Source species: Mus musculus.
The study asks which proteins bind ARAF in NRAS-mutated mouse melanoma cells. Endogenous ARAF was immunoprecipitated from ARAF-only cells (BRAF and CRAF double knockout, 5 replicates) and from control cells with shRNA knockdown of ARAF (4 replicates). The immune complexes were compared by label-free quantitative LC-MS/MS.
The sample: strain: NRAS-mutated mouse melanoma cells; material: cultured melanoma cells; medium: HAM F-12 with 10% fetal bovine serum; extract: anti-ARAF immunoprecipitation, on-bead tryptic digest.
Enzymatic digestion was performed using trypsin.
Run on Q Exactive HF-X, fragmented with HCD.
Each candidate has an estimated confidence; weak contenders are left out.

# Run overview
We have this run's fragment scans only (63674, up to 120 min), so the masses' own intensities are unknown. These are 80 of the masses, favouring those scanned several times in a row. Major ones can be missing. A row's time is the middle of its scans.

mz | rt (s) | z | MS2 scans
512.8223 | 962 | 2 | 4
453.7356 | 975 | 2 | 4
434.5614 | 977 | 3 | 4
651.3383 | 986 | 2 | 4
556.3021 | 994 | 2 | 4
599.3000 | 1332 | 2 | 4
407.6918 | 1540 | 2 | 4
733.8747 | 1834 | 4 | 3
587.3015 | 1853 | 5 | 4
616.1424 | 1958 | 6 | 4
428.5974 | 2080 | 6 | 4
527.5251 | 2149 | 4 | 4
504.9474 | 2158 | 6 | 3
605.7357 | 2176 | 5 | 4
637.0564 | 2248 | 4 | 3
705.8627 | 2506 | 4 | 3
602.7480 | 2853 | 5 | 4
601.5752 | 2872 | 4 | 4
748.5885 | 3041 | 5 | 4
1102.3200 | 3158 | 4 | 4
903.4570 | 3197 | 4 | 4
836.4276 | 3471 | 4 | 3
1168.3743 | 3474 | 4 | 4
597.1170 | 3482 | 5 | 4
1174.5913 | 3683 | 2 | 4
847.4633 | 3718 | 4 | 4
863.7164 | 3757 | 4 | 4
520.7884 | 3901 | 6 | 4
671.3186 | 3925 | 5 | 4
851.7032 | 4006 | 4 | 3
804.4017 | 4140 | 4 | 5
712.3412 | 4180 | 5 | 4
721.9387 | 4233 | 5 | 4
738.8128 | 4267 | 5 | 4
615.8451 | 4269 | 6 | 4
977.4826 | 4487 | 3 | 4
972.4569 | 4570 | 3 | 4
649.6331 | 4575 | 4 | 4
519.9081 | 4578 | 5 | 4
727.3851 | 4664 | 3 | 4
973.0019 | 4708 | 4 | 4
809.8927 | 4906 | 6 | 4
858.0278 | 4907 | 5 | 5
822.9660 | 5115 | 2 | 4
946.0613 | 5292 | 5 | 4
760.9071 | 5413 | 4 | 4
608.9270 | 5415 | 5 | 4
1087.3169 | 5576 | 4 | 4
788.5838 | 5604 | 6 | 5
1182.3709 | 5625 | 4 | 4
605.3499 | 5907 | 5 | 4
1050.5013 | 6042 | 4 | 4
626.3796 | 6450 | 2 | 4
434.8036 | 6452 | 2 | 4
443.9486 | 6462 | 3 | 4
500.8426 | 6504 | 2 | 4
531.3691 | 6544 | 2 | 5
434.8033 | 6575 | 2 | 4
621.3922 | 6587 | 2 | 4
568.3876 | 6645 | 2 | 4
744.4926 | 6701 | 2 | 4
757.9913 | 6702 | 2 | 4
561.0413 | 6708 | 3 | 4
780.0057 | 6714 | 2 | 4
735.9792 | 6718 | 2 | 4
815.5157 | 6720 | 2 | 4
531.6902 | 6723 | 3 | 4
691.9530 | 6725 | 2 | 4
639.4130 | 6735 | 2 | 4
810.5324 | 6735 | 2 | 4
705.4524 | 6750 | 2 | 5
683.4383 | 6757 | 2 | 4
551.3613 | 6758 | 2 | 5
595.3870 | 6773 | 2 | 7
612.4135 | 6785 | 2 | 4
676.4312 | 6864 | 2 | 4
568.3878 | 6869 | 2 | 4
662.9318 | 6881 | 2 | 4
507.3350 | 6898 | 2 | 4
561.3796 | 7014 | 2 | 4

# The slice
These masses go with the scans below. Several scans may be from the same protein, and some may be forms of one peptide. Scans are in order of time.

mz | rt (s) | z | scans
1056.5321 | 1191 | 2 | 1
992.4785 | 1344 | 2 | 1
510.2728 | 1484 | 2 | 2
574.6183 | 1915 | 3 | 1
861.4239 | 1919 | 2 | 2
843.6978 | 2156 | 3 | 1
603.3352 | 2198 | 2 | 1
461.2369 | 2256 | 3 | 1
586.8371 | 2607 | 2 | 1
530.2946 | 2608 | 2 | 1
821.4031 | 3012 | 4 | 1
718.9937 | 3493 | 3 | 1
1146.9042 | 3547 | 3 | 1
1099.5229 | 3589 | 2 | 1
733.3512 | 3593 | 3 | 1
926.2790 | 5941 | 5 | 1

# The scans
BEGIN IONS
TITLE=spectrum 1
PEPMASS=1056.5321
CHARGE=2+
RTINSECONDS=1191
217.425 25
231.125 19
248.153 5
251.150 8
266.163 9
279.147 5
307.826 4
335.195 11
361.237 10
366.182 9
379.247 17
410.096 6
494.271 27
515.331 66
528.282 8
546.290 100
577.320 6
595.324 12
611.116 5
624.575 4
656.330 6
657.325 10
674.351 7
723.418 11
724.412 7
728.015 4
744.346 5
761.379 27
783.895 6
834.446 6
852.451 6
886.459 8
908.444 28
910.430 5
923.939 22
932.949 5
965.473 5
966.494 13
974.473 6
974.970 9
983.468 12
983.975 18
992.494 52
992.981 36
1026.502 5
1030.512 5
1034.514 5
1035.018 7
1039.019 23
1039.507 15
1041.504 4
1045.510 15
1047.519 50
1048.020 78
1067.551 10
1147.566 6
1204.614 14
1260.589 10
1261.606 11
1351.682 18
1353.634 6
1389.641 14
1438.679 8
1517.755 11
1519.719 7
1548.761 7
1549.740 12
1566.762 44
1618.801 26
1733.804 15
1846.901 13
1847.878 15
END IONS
Annotated peaks: 546.290 [y5], 1048.020 [precursor-NH3++], 992.494 [y17++], 1047.519 [precursor-H2O++], 1566.762 [b13], 908.444 [y8], 494.271 [b4], 761.379 [y7], 1618.801 [y14], 923.939 [y16++], 983.975 [y17-NH3++], 1351.682 [b11], 379.247 [b3], 1045.510 [y9], 1847.878 [b16-NH3], 1733.804 [y15], 1389.641 [y12], 1204.614 [b10], 1846.901 [y16], 966.494 [b8], 1549.740 [b13-NH3], 595.324 [b5], 983.468 [b17++], 335.195 [y3], 1517.755 [y13], 723.418 [b6], 1067.551 [b9], 361.237 [b3-H2O], 657.325 [y6-NH3], 1260.589 [y11], 266.163 [b2], 974.970 [b17-NH3++], 1438.679 [b12], 251.150 [internal HL], 528.282 [y5-H2O], 1548.761 [b13-H2O], 674.351 [y6], 783.895 [b13++], 834.446 [b7-H2O], 577.320 [b5-H2O], 852.451 [b7], 974.473 [b17-H2O++], 656.330 [y6-H2O], 248.153 [b2-H2O], 744.346 [y7-NH3], 932.949 [b16++]
Ranked matches:
1. KHLDTKENTHFSQPNSTK - 99%
Protein: Fragile X messenger ribonucleoprotein 1 (Fmr1, P35922)

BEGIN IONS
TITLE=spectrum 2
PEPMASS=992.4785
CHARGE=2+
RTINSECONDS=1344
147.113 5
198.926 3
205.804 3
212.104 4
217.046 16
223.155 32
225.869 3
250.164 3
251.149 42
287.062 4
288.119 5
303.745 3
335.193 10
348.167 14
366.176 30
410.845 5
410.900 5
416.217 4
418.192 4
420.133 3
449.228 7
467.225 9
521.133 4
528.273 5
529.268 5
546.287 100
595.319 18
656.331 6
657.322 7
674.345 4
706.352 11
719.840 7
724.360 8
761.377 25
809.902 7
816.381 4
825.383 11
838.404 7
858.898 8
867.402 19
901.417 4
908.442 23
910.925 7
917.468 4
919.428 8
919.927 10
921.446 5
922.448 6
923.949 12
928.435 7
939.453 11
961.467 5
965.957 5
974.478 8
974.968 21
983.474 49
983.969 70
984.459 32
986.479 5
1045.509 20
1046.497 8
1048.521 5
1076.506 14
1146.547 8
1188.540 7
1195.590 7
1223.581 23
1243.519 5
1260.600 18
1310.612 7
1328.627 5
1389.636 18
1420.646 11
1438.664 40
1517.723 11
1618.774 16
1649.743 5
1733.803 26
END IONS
Against scan 1, the neutral mass is about 128.11 Da lighter. The peaks in common include that scan's y8, y9, y11, y12, y13, y14, y15 and y16++. Moved by the same mass: that scan's b5 to 467.225 (b4 here), b6 to 595.319 (b5 here), b7 to 724.360 (b6 here), b8 to 838.404 (b7 here), b9 to 939.453 (b8 here).
Annotated peaks: 546.287 [y5], 983.969 [precursor-NH3++], 983.474 [precursor-H2O++], 251.149 [b2], 1438.664 [b12], 223.155 [a2], 366.176 [b3], 1733.803 [y15], 761.377 [y7], 908.442 [y8], 1223.581 [b10], 1045.509 [y9], 867.402 [y15++], 1260.600 [y11], 595.319 [b5], 1389.636 [y12], 1618.774 [y14], 348.167 [b3-H2O], 1076.506 [b9], 923.949 [y16++], 939.453 [b8], 1420.646 [b12-H2O], 825.383 [b14++], 1517.723 [y13], 706.352 [b6-H2O], 335.193 [y3], 919.927 [b16++ isotope], 467.225 [b4], 724.360 [b6], 919.428 [b16++], 858.898 [y15-NH3++], 1146.547 [y10], 719.840 [b12++], 910.925 [b16-NH3++], 1195.590 [a10], 809.902 [y14++], 449.228 [y4], 838.404 [b7], 1310.612 [b11], 657.322 [y6-NH3], 656.331 [y6-H2O], 922.448 [b8-H2O isotope], 528.273 [y5-H2O], 921.446 [b8-H2O], 1048.521 [a9], 1649.743 [b14], 147.113 [y1], 529.268 [y5-NH3], 674.345 [y6], 212.104 [internal PN], 816.381 [b14-H2O++]
Ranked matches:
1. HLDTKENTHFSQPNSTK - 99%
Protein: Fragile X messenger ribonucleoprotein 1 (Fmr1, P35922)

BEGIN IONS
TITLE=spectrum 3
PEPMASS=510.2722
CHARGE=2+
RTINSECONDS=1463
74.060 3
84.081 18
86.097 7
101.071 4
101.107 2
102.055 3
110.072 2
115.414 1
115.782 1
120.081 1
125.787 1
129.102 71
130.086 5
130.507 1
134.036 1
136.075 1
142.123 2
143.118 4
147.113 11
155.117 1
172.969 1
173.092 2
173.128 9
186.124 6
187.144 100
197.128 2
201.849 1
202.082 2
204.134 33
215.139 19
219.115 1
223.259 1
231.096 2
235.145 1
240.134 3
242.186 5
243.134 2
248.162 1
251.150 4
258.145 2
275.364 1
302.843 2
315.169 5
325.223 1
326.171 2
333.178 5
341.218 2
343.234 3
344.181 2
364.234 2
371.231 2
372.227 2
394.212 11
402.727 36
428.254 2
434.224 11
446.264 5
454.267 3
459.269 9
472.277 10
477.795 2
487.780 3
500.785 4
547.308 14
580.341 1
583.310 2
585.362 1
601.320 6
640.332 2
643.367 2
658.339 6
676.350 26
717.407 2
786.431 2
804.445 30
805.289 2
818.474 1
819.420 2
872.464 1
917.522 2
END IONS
Annotated peaks: 187.144 [a2], 129.102 [y1-H2O], 215.139 [b2], 84.081 [imm(K-NH3)], 147.113 [y1], 472.277 [b4], 86.097 [imm(L/I)], 658.339 [b6], 130.086 [y1-NH3], 315.169 [internal KAD], 454.267 [b4-H2O], 102.055 [imm(E)], 74.060 [imm(T)], 197.128 [b2-H2O], 344.181 [b3], 326.171 [b3-H2O], 101.107 [imm(K)], 640.332 [b6-H2O]
Ranked matches:
1. ITEKADTNK - 60%
Protein: Synaptosomal-associated protein 23 (Snap23, O09044), if the peptide is right
Another precursor seems to contribute: TLKEITEGK (2+, m/z 509.79): 204.134 [y2], 333.178 [y3], 343.234 [b3], 434.224 [y4], 547.308 [y5], 585.362 [b5], 676.350 [y6], 804.445 [y7]

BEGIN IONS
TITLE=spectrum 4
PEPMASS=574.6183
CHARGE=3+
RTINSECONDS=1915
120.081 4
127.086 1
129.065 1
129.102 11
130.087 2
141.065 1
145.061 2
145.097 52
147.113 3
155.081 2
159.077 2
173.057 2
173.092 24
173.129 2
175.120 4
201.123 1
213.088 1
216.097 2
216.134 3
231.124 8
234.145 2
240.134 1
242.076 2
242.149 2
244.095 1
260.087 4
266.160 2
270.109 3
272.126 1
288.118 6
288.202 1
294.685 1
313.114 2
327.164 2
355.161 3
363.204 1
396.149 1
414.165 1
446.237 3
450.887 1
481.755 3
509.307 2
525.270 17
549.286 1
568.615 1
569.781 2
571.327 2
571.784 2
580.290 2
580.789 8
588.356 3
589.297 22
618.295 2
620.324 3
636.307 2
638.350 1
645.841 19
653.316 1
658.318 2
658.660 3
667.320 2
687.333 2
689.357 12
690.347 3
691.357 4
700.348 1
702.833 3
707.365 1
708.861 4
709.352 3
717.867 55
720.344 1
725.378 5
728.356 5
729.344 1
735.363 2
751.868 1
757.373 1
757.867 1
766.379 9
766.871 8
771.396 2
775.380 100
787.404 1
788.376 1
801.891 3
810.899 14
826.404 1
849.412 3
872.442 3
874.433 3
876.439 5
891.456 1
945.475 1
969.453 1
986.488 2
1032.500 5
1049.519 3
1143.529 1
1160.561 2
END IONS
Annotated peaks: 775.380 [y15++], 717.867 [y14++], 145.097 [a2], 173.092 [b2], 589.297 [y11++], 645.841 [y12++], 525.270 [y10++], 810.899 [y16++], 689.357 [y13++], 766.379 [y15-H2O++], 580.789 [y11-NH3++], 766.871 [y15-NH3++], 288.118 [b3], 1032.500 [y10-NH3], 260.087 [internal DGS], 175.120 [y1], 708.861 [y14-H2O++], 801.891 [y16-H2O++], 874.433 [y8-NH3], 481.755 [y9++], 1049.519 [y10], 446.237 [y8++], 709.352 [y14-NH3++], 270.109 [b3-H2O], 588.356 [y5], 571.327 [y5-NH3], 173.057 [internal DG], 242.076 [internal DGS-H2O], 173.129 [internal SL-CO], 155.081 [b2-H2O], 1160.561 [y11-NH3], 242.149 [internal LQ], 580.290 [y11-H2O++], 216.097 [internal QS], 159.077 [internal SA], 145.061 [internal GS], 414.165 [b5-H2O], 945.475 [y9-NH3], 141.065 [internal SA-H2O], 891.456 [y8], 288.202 [y2], 787.404 [y7-NH3], 244.095 [internal ADG], 201.123 [internal SL], 568.615 [precursor-H2O+++], 294.685 [y5++]
Ranked matches:
1. TADGSLQSASSEGSRLR - 99%
Protein: Fragile X messenger ribonucleoprotein 1 (Fmr1, P35922)

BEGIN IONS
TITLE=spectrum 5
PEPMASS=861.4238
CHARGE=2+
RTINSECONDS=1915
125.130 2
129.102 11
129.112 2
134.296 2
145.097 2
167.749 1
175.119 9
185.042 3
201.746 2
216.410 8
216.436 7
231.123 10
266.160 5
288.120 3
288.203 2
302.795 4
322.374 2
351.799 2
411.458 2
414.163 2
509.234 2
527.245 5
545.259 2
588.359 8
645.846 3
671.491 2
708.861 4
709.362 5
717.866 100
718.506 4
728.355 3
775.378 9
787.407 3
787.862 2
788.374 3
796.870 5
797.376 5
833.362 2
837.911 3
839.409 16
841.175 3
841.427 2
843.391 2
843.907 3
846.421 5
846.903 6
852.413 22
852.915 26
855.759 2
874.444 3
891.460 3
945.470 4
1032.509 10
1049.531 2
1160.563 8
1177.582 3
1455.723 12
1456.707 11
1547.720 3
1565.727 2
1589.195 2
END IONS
Same neutral mass as scan 4, in a different charge state and at about the same time. Shared peaks include scan 4's y1, y2, y5, y8, y10, y12++, y14++ and y15++.
Annotated peaks: 717.866 [y14++], 852.915 [precursor-NH3++], 852.413 [precursor-H2O++], 1032.509 [y10-NH3], 175.119 [y1], 775.378 [y15++], 1160.563 [y11-NH3], 588.359 [y5], 709.362 [y14-NH3++], 527.245 [b6-H2O], 708.861 [y14-H2O++], 945.470 [y9-NH3], 1547.720 [b16], 645.846 [y12++], 1177.582 [y11], 874.444 [y8-NH3], 891.460 [y8], 288.120 [b3], 787.407 [y7-NH3], 288.203 [y2], 145.097 [a2], 545.259 [b6], 1049.531 [y10], 414.163 [b5-H2O], 129.112 [imm(R)]
Ranked matches:
1. TADGSLQSASSEGSRLR - 99%
Protein: Fragile X messenger ribonucleoprotein 1 (Fmr1, P35922)

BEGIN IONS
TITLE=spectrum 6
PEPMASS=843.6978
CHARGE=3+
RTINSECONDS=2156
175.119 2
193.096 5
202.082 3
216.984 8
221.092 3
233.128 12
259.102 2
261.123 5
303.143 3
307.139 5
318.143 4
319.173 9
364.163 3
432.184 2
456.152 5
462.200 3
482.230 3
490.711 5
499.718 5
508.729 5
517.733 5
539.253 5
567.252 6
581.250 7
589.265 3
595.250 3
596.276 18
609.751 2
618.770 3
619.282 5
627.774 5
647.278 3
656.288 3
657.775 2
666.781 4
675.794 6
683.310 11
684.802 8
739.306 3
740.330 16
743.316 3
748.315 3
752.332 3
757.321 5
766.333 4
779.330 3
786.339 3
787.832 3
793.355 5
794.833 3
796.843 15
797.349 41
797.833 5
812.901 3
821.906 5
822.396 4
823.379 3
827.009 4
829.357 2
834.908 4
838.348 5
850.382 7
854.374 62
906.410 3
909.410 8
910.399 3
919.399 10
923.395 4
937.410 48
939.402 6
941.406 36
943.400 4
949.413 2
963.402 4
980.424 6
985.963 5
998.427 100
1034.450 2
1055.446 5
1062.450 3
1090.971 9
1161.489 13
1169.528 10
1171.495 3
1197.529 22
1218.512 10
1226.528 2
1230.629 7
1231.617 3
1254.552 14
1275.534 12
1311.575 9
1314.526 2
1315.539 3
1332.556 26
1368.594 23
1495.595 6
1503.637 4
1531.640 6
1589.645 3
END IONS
Annotated peaks: 998.427 [y12], 854.374 [y10], 937.410 [b11], 797.349 [y9], 941.406 [y11], 1332.556 [y16], 1368.594 [b16], 1197.529 [b13], 596.276 [y6], 740.330 [y8], 796.843 [y18++], 1254.552 [b14], 1161.489 [y13], 1275.534 [y15], 683.310 [y7], 1218.512 [y14], 919.399 [b11-H2O], 1169.528 [a13], 1311.575 [b15], 319.173 [y3], 1090.971 [y25++], 684.802 [b16++], 909.410 [a11], 850.382 [b10], 581.250 [y13++], 675.794 [b16-H2O++], 980.424 [y12-H2O], 1495.595 [y17], 1531.640 [b17], 261.123 [y5-H2O++], 793.355 [b9], 508.729 [b12-H2O++], 838.348 [b19++], 490.711 [y12-H2O++], 539.253 [y5], 627.774 [b14++], 517.733 [b12++], 757.321 [b17-H2O++], 499.718 [y12++], 193.096 [internal YG-CO], 666.781 [y16++], 318.143 [internal PYG], 923.395 [y11-H2O], 766.333 [b17++], 656.288 [b15++], 739.306 [y17-H2O++], 787.832 [y18-H2O++], 618.770 [b14-H2O++], 202.082 [b3], 1062.450 [y24++], 1315.539 [y16-NH3], 794.833 [b18++], 779.330 [y9-H2O], 462.200 [y11-H2O++], 786.339 [b18-NH3++], 748.315 [y17++], 482.230 [y4], 221.092 [internal YG], 647.278 [b15-H2O++], 595.250 [internal PYGGGY], 175.119 [y1], 657.775 [y16-H2O++], 432.184 [internal PYGGG], 829.357 [b19-H2O++], 1034.450 [b12], 609.751 [y14++], 1314.526 [y16-H2O], 259.102 [internal GSGG]
Ranked matches:
1. GGSFGGRSSGSPYGGGYGSGGGSGGYGSR - 99%
Protein: Heterogeneous nuclear ribonucleoprotein A3 (Hnrnpa3, Q8BG05)

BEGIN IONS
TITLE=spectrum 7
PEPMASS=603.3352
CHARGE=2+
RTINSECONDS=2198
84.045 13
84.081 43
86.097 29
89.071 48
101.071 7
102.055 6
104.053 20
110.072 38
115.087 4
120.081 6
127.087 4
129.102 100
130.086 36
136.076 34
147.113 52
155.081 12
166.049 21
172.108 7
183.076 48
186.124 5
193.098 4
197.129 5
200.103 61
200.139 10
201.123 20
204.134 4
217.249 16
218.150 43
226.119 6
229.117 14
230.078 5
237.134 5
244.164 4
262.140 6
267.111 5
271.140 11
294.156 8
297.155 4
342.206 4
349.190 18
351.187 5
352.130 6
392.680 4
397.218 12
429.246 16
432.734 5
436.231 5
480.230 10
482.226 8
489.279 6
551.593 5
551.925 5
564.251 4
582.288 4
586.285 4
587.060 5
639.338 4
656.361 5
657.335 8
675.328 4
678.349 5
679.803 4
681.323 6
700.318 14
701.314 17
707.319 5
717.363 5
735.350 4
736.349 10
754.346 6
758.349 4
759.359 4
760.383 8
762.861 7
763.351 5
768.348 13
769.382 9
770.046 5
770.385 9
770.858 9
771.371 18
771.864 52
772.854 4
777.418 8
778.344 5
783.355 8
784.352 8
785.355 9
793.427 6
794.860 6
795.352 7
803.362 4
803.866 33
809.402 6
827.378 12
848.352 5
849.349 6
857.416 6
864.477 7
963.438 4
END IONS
Annotated peaks: 129.102 [y1-H2O], 147.113 [y1], 218.150 [y2], 84.081 [imm(K-NH3)], 110.072 [imm(H)], 130.086 [y1-NH3], 86.097 [imm(L/I)], 201.123 [a2], 429.246 [y4], 229.117 [b2], 84.045 [imm(Q-NH3)], 397.218 [y7++], 200.139 [y2-H2O], 777.418 [b7], 101.071 [imm(Q)], 864.477 [y8], 489.279 [y9++], 793.427 [y7], 678.349 [b6], 436.231 [internal AHQV], 432.734 [y8++], 656.361 [y6], 342.206 [b3], 639.338 [y6-NH3]
Ranked matches:
1. DILAHQVPNAK - 99%
Protein: Ribosome biogenesis protein NOP53 (Nop53, Q8BK35)

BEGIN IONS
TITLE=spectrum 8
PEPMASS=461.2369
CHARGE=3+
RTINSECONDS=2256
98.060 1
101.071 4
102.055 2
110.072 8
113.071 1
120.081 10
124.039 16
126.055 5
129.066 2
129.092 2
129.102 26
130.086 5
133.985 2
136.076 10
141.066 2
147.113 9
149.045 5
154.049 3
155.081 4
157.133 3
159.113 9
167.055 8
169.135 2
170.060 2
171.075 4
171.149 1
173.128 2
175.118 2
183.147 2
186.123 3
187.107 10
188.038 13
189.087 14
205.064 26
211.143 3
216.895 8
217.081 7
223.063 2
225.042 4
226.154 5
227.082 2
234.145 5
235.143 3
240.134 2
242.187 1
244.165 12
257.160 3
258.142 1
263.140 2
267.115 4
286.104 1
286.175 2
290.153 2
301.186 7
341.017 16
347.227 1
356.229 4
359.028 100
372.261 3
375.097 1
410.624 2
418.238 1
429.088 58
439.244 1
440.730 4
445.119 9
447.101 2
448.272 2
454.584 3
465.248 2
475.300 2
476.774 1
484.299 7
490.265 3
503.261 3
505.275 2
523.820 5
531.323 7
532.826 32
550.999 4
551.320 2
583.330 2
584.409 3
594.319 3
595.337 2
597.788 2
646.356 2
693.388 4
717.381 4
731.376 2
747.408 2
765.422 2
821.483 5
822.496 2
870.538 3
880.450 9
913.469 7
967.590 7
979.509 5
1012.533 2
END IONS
Annotated peaks: 189.087 [a2], 136.076 [imm(Y)], 880.450 [y7], 531.323 [y4], 217.081 [b2], 979.509 [y8], 717.381 [y6], 440.730 [y7++], 490.265 [y8++], 257.160 [y4-H2O++], 646.356 [y5], 102.055 [imm(E)], 418.238 [y3], 286.104 [b3-H2O]
Ranked matches:
1. SESVVYADIRKD - 90%
Protein: Myelin protein zero-like protein 1 (Mpzl1, Q3TEW6)
Another precursor seems to contribute: GM[Oxidation]IPPGTQLVKPK (3+, m/z 461.27): 147.113 [y1], 205.064 [b2], 244.165 [y2], 372.261 [y3], 584.409 [y5], 870.538 [y8], 967.590 [y9]

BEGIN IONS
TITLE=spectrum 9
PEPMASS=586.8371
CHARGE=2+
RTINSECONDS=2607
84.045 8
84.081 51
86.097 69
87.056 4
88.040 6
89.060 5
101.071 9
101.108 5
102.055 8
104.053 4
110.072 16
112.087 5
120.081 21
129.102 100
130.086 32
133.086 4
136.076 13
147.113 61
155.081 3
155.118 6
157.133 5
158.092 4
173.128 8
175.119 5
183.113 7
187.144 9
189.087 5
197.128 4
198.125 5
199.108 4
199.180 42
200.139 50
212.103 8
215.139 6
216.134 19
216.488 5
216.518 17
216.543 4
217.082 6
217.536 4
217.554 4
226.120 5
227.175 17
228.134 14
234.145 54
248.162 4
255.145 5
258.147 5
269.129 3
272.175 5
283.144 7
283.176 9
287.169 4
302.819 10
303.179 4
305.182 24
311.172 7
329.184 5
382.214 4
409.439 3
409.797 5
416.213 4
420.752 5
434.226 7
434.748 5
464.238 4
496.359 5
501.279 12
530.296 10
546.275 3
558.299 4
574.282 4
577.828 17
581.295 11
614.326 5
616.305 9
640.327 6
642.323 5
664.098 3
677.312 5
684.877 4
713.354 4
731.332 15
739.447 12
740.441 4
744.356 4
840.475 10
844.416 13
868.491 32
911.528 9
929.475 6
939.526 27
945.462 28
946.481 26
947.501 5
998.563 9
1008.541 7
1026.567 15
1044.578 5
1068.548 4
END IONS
Annotated peaks: 129.102 [y1-H2O], 86.097 [imm(L/I)], 147.113 [y1], 234.145 [y2], 84.081 [imm(K-NH3)], 199.180 [a2], 130.086 [y1-NH3], 868.491 [b7], 939.526 [b8], 305.182 [y3], 216.134 [y2-H2O], 577.828 [precursor-H2O++], 227.175 [b2], 1026.567 [b9], 739.447 [b6], 530.296 [y9++], 911.528 [a8], 998.563 [a9], 84.045 [imm(E-H2O)], 102.055 [imm(E)], 434.226 [y4], 1008.541 [b9-H2O], 929.475 [y8-NH3], 112.087 [imm(R-NH3)], 101.108 [imm(K)], 677.312 [y6], 434.748 [b7++], 496.359 [b4], 87.056 [imm(N)], 416.213 [y4-H2O], 287.169 [y3-H2O]
Ranked matches:
1. LILRNEEASK - 99%
Protein: Fragile X messenger ribonucleoprotein 1 (Fmr1, P35922)

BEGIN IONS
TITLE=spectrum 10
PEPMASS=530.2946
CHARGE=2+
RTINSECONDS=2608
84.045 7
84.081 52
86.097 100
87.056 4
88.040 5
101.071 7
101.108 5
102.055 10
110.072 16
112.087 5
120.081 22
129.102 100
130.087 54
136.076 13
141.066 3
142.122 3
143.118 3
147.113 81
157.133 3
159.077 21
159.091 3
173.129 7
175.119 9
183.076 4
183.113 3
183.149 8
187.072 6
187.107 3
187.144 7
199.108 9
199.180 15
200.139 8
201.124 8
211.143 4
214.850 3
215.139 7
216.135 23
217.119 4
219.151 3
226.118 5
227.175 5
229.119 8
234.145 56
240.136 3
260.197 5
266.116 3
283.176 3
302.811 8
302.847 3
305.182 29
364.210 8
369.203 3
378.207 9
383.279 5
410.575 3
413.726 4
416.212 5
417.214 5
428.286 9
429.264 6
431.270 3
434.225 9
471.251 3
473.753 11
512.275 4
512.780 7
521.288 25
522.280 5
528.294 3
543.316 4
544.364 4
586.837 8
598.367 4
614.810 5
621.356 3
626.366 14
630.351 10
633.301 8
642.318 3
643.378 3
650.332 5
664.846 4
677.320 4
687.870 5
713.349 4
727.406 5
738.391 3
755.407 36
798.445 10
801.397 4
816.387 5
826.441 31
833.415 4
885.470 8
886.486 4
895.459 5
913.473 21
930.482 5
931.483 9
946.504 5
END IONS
Compared with scan 9, the neutral mass is about 113.09 Da lighter. Shared peaks include scan 9's b2, y1, y2, y3, y4 and y6. Shifted by that mass, divided by the ion's charge: that scan's b4 to 383.279 (b3 here), b6 to 626.366 (b5 here), b7 to 755.407 (b6 here), b7++ to 378.207 (b6++ here), b8 to 826.441 (b7 here).
Annotated peaks: 86.097 [imm(L/I)], 129.102 [y1-H2O], 147.113 [y1], 234.145 [y2], 130.087 [y1-NH3], 84.081 [imm(K-NH3)], 755.407 [b6], 826.441 [b7], 305.182 [y3], 521.288 [precursor-H2O++], 216.135 [y2-H2O], 913.473 [b8], 159.077 [internal AS], 199.180 [a2], 626.366 [b5], 473.753 [y8++], 798.445 [a7], 102.055 [imm(E)], 378.207 [b6++], 434.225 [y4], 84.045 [imm(E-H2O)], 895.459 [b8-H2O], 383.279 [b3], 101.108 [imm(K)], 227.175 [b2], 816.387 [y7-NH3], 417.214 [y7++], 416.212 [y4-H2O], 112.087 [imm(R-NH3)], 946.504 [y8], 217.119 [y2-NH3], 833.415 [y7], 87.056 [imm(N)], 598.367 [a5], 413.726 [b7++], 677.320 [y6], 141.066 [internal AS-H2O], 369.203 [b6-H2O++], 738.391 [b6-NH3]
Ranked matches:
1. ILRNEEASK - 99%
Protein: Fragile X messenger ribonucleoprotein 1 (Fmr1, P35922)

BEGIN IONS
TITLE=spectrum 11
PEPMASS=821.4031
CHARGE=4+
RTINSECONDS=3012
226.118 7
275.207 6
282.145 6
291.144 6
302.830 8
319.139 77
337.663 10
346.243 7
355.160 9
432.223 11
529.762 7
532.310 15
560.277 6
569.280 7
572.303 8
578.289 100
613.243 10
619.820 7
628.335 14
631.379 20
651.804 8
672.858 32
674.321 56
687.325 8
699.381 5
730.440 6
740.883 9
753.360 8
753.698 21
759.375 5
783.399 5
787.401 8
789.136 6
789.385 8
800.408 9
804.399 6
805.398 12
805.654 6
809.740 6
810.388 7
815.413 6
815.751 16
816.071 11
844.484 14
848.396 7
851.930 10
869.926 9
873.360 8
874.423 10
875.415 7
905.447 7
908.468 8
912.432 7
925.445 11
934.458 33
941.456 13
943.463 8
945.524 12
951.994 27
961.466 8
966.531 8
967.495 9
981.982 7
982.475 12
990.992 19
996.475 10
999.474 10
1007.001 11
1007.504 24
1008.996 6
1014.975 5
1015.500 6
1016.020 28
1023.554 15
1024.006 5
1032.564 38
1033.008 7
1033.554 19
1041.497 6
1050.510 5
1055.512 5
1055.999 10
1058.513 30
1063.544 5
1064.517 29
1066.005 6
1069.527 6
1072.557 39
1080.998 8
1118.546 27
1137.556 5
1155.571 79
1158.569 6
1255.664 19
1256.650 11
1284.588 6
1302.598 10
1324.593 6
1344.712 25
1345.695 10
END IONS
Annotated peaks: 578.289 [y11++], 1155.571 [y11], 674.321 [y6], 934.458 [b16++], 1058.513 [y10], 1064.517 [b18++], 1255.664 [b11], 990.992 [b17++], 628.335 [b11++], 941.456 [b8], 982.475 [b17-NH3++], 805.398 [b14++], 925.445 [b16-H2O++], 1302.598 [y12], 613.243 [internal PQEEE], 1055.999 [b18-NH3++], 874.423 [y8], 337.663 [y6++], 740.883 [b13++], 869.926 [b15++], 355.160 [internal PQE], 961.466 [y9], 651.804 [y12++], 787.401 [y7], 943.463 [y9-H2O], 619.820 [b11-NH3++], 529.762 [y10++], 226.118 [internal PQ], 981.982 [b17-H2O++], 569.280 [y11-H2O++], 282.145 [internal PPS], 1284.588 [y12-H2O], 1041.497 [y10-NH3], 1055.512 [b18-H2O++], 1137.556 [y11-H2O]
Ranked matches:
1. VRIEAENEKSVPQEEEIM[Oxidation]PPSSLPSNNSR - 90%
Protein: Fragile X messenger ribonucleoprotein 1 (Fmr1, P35922)

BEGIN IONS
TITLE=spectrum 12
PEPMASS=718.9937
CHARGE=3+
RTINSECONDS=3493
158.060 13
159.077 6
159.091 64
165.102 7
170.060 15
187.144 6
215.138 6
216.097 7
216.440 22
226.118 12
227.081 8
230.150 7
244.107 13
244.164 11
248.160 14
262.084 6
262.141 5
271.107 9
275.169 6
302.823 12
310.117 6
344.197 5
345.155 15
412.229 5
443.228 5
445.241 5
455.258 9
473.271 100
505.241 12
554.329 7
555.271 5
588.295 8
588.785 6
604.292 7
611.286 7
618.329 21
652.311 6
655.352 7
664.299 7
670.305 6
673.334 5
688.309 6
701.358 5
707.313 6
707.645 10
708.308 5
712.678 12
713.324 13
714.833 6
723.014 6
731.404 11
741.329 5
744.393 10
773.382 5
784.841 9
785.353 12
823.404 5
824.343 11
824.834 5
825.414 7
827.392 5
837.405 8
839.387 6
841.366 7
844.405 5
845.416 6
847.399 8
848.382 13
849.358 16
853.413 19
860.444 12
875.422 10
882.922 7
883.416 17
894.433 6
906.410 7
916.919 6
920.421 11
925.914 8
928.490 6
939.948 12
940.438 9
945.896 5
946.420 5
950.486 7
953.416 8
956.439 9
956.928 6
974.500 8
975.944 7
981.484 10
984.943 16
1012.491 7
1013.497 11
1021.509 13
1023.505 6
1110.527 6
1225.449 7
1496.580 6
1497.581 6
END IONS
Annotated peaks: 473.271 [y4], 159.091 [imm(W)], 849.358 [y12++], 984.943 [y15++], 345.155 [b3], 248.160 [y2], 244.107 [b2], 744.393 [y6], 956.439 [y14++], 455.258 [y4-H2O], 974.500 [y8], 588.295 [y5], 975.944 [y15-H2O++], 230.150 [y2-H2O], 741.329 [y10++], 945.896 [b14-NH3++]
Ranked matches:
1. WGTLTDC[Glutathione]VVMRDPQTK - 85%
Protein: Heterogeneous nuclear ribonucleoprotein A3 (Hnrnpa3, Q8BG05)

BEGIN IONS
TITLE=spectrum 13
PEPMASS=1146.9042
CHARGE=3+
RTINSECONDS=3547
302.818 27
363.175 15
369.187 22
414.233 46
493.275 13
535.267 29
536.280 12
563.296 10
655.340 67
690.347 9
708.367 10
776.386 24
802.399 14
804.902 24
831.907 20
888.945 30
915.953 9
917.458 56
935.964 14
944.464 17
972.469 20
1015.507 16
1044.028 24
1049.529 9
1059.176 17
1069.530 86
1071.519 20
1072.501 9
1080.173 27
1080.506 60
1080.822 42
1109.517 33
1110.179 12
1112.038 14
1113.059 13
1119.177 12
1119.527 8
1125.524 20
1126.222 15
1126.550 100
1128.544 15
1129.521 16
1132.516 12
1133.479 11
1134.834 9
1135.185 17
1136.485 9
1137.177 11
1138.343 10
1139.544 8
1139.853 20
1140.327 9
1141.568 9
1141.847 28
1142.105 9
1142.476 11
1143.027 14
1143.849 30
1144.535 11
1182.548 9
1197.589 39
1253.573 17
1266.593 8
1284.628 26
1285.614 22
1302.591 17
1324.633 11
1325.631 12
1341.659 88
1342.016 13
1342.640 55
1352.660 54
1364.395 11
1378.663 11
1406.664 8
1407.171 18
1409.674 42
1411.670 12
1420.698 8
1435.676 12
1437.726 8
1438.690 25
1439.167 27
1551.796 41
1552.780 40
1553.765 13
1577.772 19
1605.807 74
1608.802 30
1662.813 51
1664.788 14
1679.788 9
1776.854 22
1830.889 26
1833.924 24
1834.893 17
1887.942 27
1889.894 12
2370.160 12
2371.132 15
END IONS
Annotated peaks: 1126.550 [y12], 1341.659 [y15], 1069.530 [y11], 1605.807 [b19], 655.340 [y7], 917.458 [y21++], 1352.660 [b16], 1662.813 [b20], 414.233 [y4], 1409.674 [b17], 1551.796 [y17], 1197.589 [y13], 1109.517 [b13], 1608.802 [y18], 888.945 [y20++], 535.267 [y11++], 1887.942 [b23], 1830.889 [b22], 1284.628 [y14], 1833.924 [y21], 1044.028 [y24++], 776.386 [y17++], 804.902 [y18++], 972.469 [y10], 831.907 [b20++], 944.464 [b23++], 1253.573 [b15], 1015.507 [y23++], 935.964 [b23-NH3++], 802.399 [y8], 1113.059 [b27-NH3++], 493.275 [internal PAGPIG], 2370.160 [b29], 1325.631 [y15-NH3 isotope], 1324.633 [y15-NH3], 915.953 [b22++], 1049.529 [b25++], 1266.593 [y14-H2O], 1437.726 [y16-NH3]
Ranked matches:
1. VGAP[Oxidation]GPAGARGSDGSVGPVGPAGPIGSAGPP[Oxidation]GFP[Oxidation]GAP[Oxidation]GPK - 30%
Protein: Collagen alpha-2(I) chain (Col1a2, Q01149), if the peptide is right

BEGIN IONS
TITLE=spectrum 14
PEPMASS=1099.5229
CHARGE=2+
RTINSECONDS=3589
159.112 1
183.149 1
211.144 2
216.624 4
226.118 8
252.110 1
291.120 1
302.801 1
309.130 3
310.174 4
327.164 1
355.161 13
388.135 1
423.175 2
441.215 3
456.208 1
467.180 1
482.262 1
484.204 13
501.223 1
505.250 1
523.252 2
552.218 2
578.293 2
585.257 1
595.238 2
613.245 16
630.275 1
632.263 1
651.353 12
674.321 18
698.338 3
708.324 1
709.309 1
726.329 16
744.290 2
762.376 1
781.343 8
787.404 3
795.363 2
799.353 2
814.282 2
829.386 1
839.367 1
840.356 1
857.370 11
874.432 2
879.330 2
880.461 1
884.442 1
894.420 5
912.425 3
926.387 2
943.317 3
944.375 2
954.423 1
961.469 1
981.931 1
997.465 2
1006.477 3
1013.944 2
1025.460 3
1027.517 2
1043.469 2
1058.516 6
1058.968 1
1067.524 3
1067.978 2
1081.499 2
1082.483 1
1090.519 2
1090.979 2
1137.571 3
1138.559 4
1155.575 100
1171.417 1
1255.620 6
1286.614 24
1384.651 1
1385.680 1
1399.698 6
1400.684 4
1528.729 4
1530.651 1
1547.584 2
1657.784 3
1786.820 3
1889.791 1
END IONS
Relative to scan 11, this peptide measures about 1084.55 Da lighter. Recurring here: that scan's y6, y7, y8, y9, y10, y11 and y11++.
Annotated peaks: 1155.575 [y11], 1286.614 [y12], 674.321 [y6], 613.245 [internal PQEEE], 726.329 [internal PQEEEI], 355.161 [internal PQE], 484.204 [internal PQEE], 226.118 [internal PQ], 781.343 [b7-H2O], 1399.698 [y13], 1058.516 [y10], 894.420 [b8-H2O], 1138.559 [y11-NH3], 1528.729 [y14], 1657.784 [y15], 1786.820 [y16], 787.404 [y7], 1025.460 [b9-H2O], 912.425 [b8], 1006.477 [y18++], 1137.571 [y11-H2O], 874.432 [y8], 578.293 [y11++], 523.252 [b5-H2O], 799.353 [b7], 1043.469 [b9], 211.144 [internal LP], 1090.519 [precursor-H2O++], 997.465 [y18-H2O++], 829.386 [y15++], 961.469 [y9], 159.112 [a2], 388.135 [internal EEE], 482.262 [internal PPSSL], 183.149 [internal LP-CO]
Ranked matches:
1. SVPQEEEIMPPSSLPSNNSR - 99%
Protein: Fragile X messenger ribonucleoprotein 1 (Fmr1, P35922)

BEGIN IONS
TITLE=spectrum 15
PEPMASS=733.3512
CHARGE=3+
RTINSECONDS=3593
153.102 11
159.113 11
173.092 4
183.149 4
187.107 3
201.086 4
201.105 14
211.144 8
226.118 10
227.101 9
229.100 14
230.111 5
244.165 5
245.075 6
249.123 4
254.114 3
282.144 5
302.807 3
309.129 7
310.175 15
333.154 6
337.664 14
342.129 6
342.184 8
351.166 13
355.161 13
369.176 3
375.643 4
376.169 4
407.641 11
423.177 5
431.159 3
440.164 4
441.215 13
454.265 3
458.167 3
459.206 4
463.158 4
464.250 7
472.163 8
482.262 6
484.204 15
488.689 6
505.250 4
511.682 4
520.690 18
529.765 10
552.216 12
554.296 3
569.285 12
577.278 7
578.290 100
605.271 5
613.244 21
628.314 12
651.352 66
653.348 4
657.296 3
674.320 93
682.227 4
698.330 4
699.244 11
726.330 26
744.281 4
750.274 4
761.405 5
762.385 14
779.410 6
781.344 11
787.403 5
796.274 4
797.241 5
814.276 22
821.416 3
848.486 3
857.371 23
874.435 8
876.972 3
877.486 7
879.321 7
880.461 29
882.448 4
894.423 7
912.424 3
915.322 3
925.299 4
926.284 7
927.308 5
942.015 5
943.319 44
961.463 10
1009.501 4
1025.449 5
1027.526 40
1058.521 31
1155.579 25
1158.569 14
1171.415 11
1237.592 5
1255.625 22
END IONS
The same neutral mass as scan 14, in a different charge state and at about the same time. The peaks in common include that scan's b8, y6, y7, y8, y9, y10, y11 and y11++.
Annotated peaks: 578.290 [y11++], 674.320 [y6], 1058.521 [y10], 726.330 [internal PQEEEI], 1155.579 [y11], 613.244 [internal PQEEE], 484.204 [internal PQEE], 337.664 [y6++], 355.161 [internal PQE], 569.285 [y11-H2O++], 159.113 [a2], 781.344 [b7-H2O], 529.765 [y10++], 961.463 [y9], 874.435 [y8], 342.184 [internal IMP], 894.423 [b8-H2O], 482.262 [internal PPSSL], 787.403 [y7], 282.144 [internal PPS], 1025.449 [b9-H2O], 369.176 [internal PPSS], 912.424 [b8], 657.296 [y6-NH3], 187.107 [b2]
Ranked matches:
1. SVPQEEEIMPPSSLPSNNSR - 90%
Protein: Fragile X messenger ribonucleoprotein 1 (Fmr1, P35922)

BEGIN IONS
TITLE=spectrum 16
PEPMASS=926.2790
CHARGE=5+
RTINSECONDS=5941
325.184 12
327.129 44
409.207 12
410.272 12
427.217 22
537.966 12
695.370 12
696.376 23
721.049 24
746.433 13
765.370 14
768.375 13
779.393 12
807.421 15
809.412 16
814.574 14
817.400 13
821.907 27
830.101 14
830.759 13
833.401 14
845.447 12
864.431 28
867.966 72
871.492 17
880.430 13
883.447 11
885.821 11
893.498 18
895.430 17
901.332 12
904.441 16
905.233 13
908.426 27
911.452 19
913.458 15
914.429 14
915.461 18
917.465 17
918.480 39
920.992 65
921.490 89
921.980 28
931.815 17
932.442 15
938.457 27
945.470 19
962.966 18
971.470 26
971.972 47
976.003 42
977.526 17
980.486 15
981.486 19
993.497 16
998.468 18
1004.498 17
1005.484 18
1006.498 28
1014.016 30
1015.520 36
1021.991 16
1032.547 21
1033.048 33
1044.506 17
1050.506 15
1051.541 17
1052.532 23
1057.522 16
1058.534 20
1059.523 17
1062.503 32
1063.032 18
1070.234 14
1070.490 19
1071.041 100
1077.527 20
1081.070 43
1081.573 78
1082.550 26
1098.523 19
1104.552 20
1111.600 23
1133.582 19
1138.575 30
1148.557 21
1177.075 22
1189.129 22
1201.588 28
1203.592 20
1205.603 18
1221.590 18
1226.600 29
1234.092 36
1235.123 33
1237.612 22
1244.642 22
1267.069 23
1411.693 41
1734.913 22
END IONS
Annotated peaks: 1071.041 [b18++], 1081.573 [y19++ isotope], 867.966 [y15++], 327.129 [internal NPD], 1081.070 [y19++], 976.003 [y17++], 1411.693 [y12], 918.480 [y16++], 1234.092 [b21++], 1235.123 [y22-H2O++], 1033.048 [y18++ isotope], 1014.016 [b17++], 864.431 [b15++], 721.049 [y19+++], 1111.600 [y9], 1734.913 [y15], 1177.075 [b20++], 427.217 [internal PLDT], 1032.547 [y18++], 1005.484 [b17-NH3++], 893.498 [y7], 807.421 [b8], 746.433 [y6], 325.184 [internal NPL]
Ranked matches:
1. AKPGPQDIIERPFYDLWNPDNPLDTPLIGQDAFFLEQTKK - 90%
Protein: Ribosome biogenesis protein NOP53 (Nop53, Q8BK35)

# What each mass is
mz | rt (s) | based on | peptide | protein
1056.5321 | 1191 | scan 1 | KHLDTKENTHFSQPNSTK | Fmr1
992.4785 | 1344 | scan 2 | HLDTKENTHFSQPNSTK | Fmr1
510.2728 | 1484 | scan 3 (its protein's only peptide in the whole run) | ITEKADTNK (uncertain) | Snap23, if the peptide is right (rests on one peptide)
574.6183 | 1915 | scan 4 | TADGSLQSASSEGSRLR | Fmr1
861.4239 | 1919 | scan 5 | TADGSLQSASSEGSRLR | Fmr1
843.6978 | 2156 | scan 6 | GGSFGGRSSGSPYGGGYGSGGGSGGYGSR | Hnrnpa3
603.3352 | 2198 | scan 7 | DILAHQVPNAK | Nop53
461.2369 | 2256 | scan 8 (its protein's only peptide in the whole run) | SESVVYADIRKD | Mpzl1 (rests on one peptide)
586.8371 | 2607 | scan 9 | LILRNEEASK | Fmr1
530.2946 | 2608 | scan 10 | ILRNEEASK | Fmr1
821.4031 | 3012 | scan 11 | VRIEAENEKSVPQEEEIM[Oxidation]PPSSLPSNNSR | Fmr1
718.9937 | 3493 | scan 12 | WGTLTDC[Glutathione]VVMRDPQTK | Hnrnpa3
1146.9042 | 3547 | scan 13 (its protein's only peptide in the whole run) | VGAP[Oxidation]GPAGARGSDGSVGPVGPAGPIGSAGPP[Oxidation]GFP[Oxidation]GAP[Oxidation]GPK (only a guess) | Col1a2, if the peptide is right (rests on one peptide)
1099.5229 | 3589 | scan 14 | SVPQEEEIMPPSSLPSNNSR | Fmr1
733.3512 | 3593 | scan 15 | SVPQEEEIMPPSSLPSNNSR | Fmr1
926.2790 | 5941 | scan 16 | AKPGPQDIIERPFYDLWNPDNPLDTPLIGQDAFFLEQTKK | Nop53

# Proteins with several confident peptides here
- Scans 1, 2, 4, 5, 9, 10, 11, 14 and 15: 7 peptides of Fragile X messenger ribonucleoprotein 1 (Fmr1, P35922). These scans cover residues 198-207, 316-344, 354-371 and 572-588 of its 614 residues.
- Scans 6 and 12: 2 peptides of Heterogeneous nuclear ribonucleoprotein A3 (Hnrnpa3, Q8BG05). These scans cover residues 58-73 and 349-377 of its 379 residues.
- Scans 7 and 16: 2 peptides of Ribosome biogenesis protein NOP53 (Nop53, Q8BK35). These scans cover residues 133-143 and 180-219 of its 484 residues.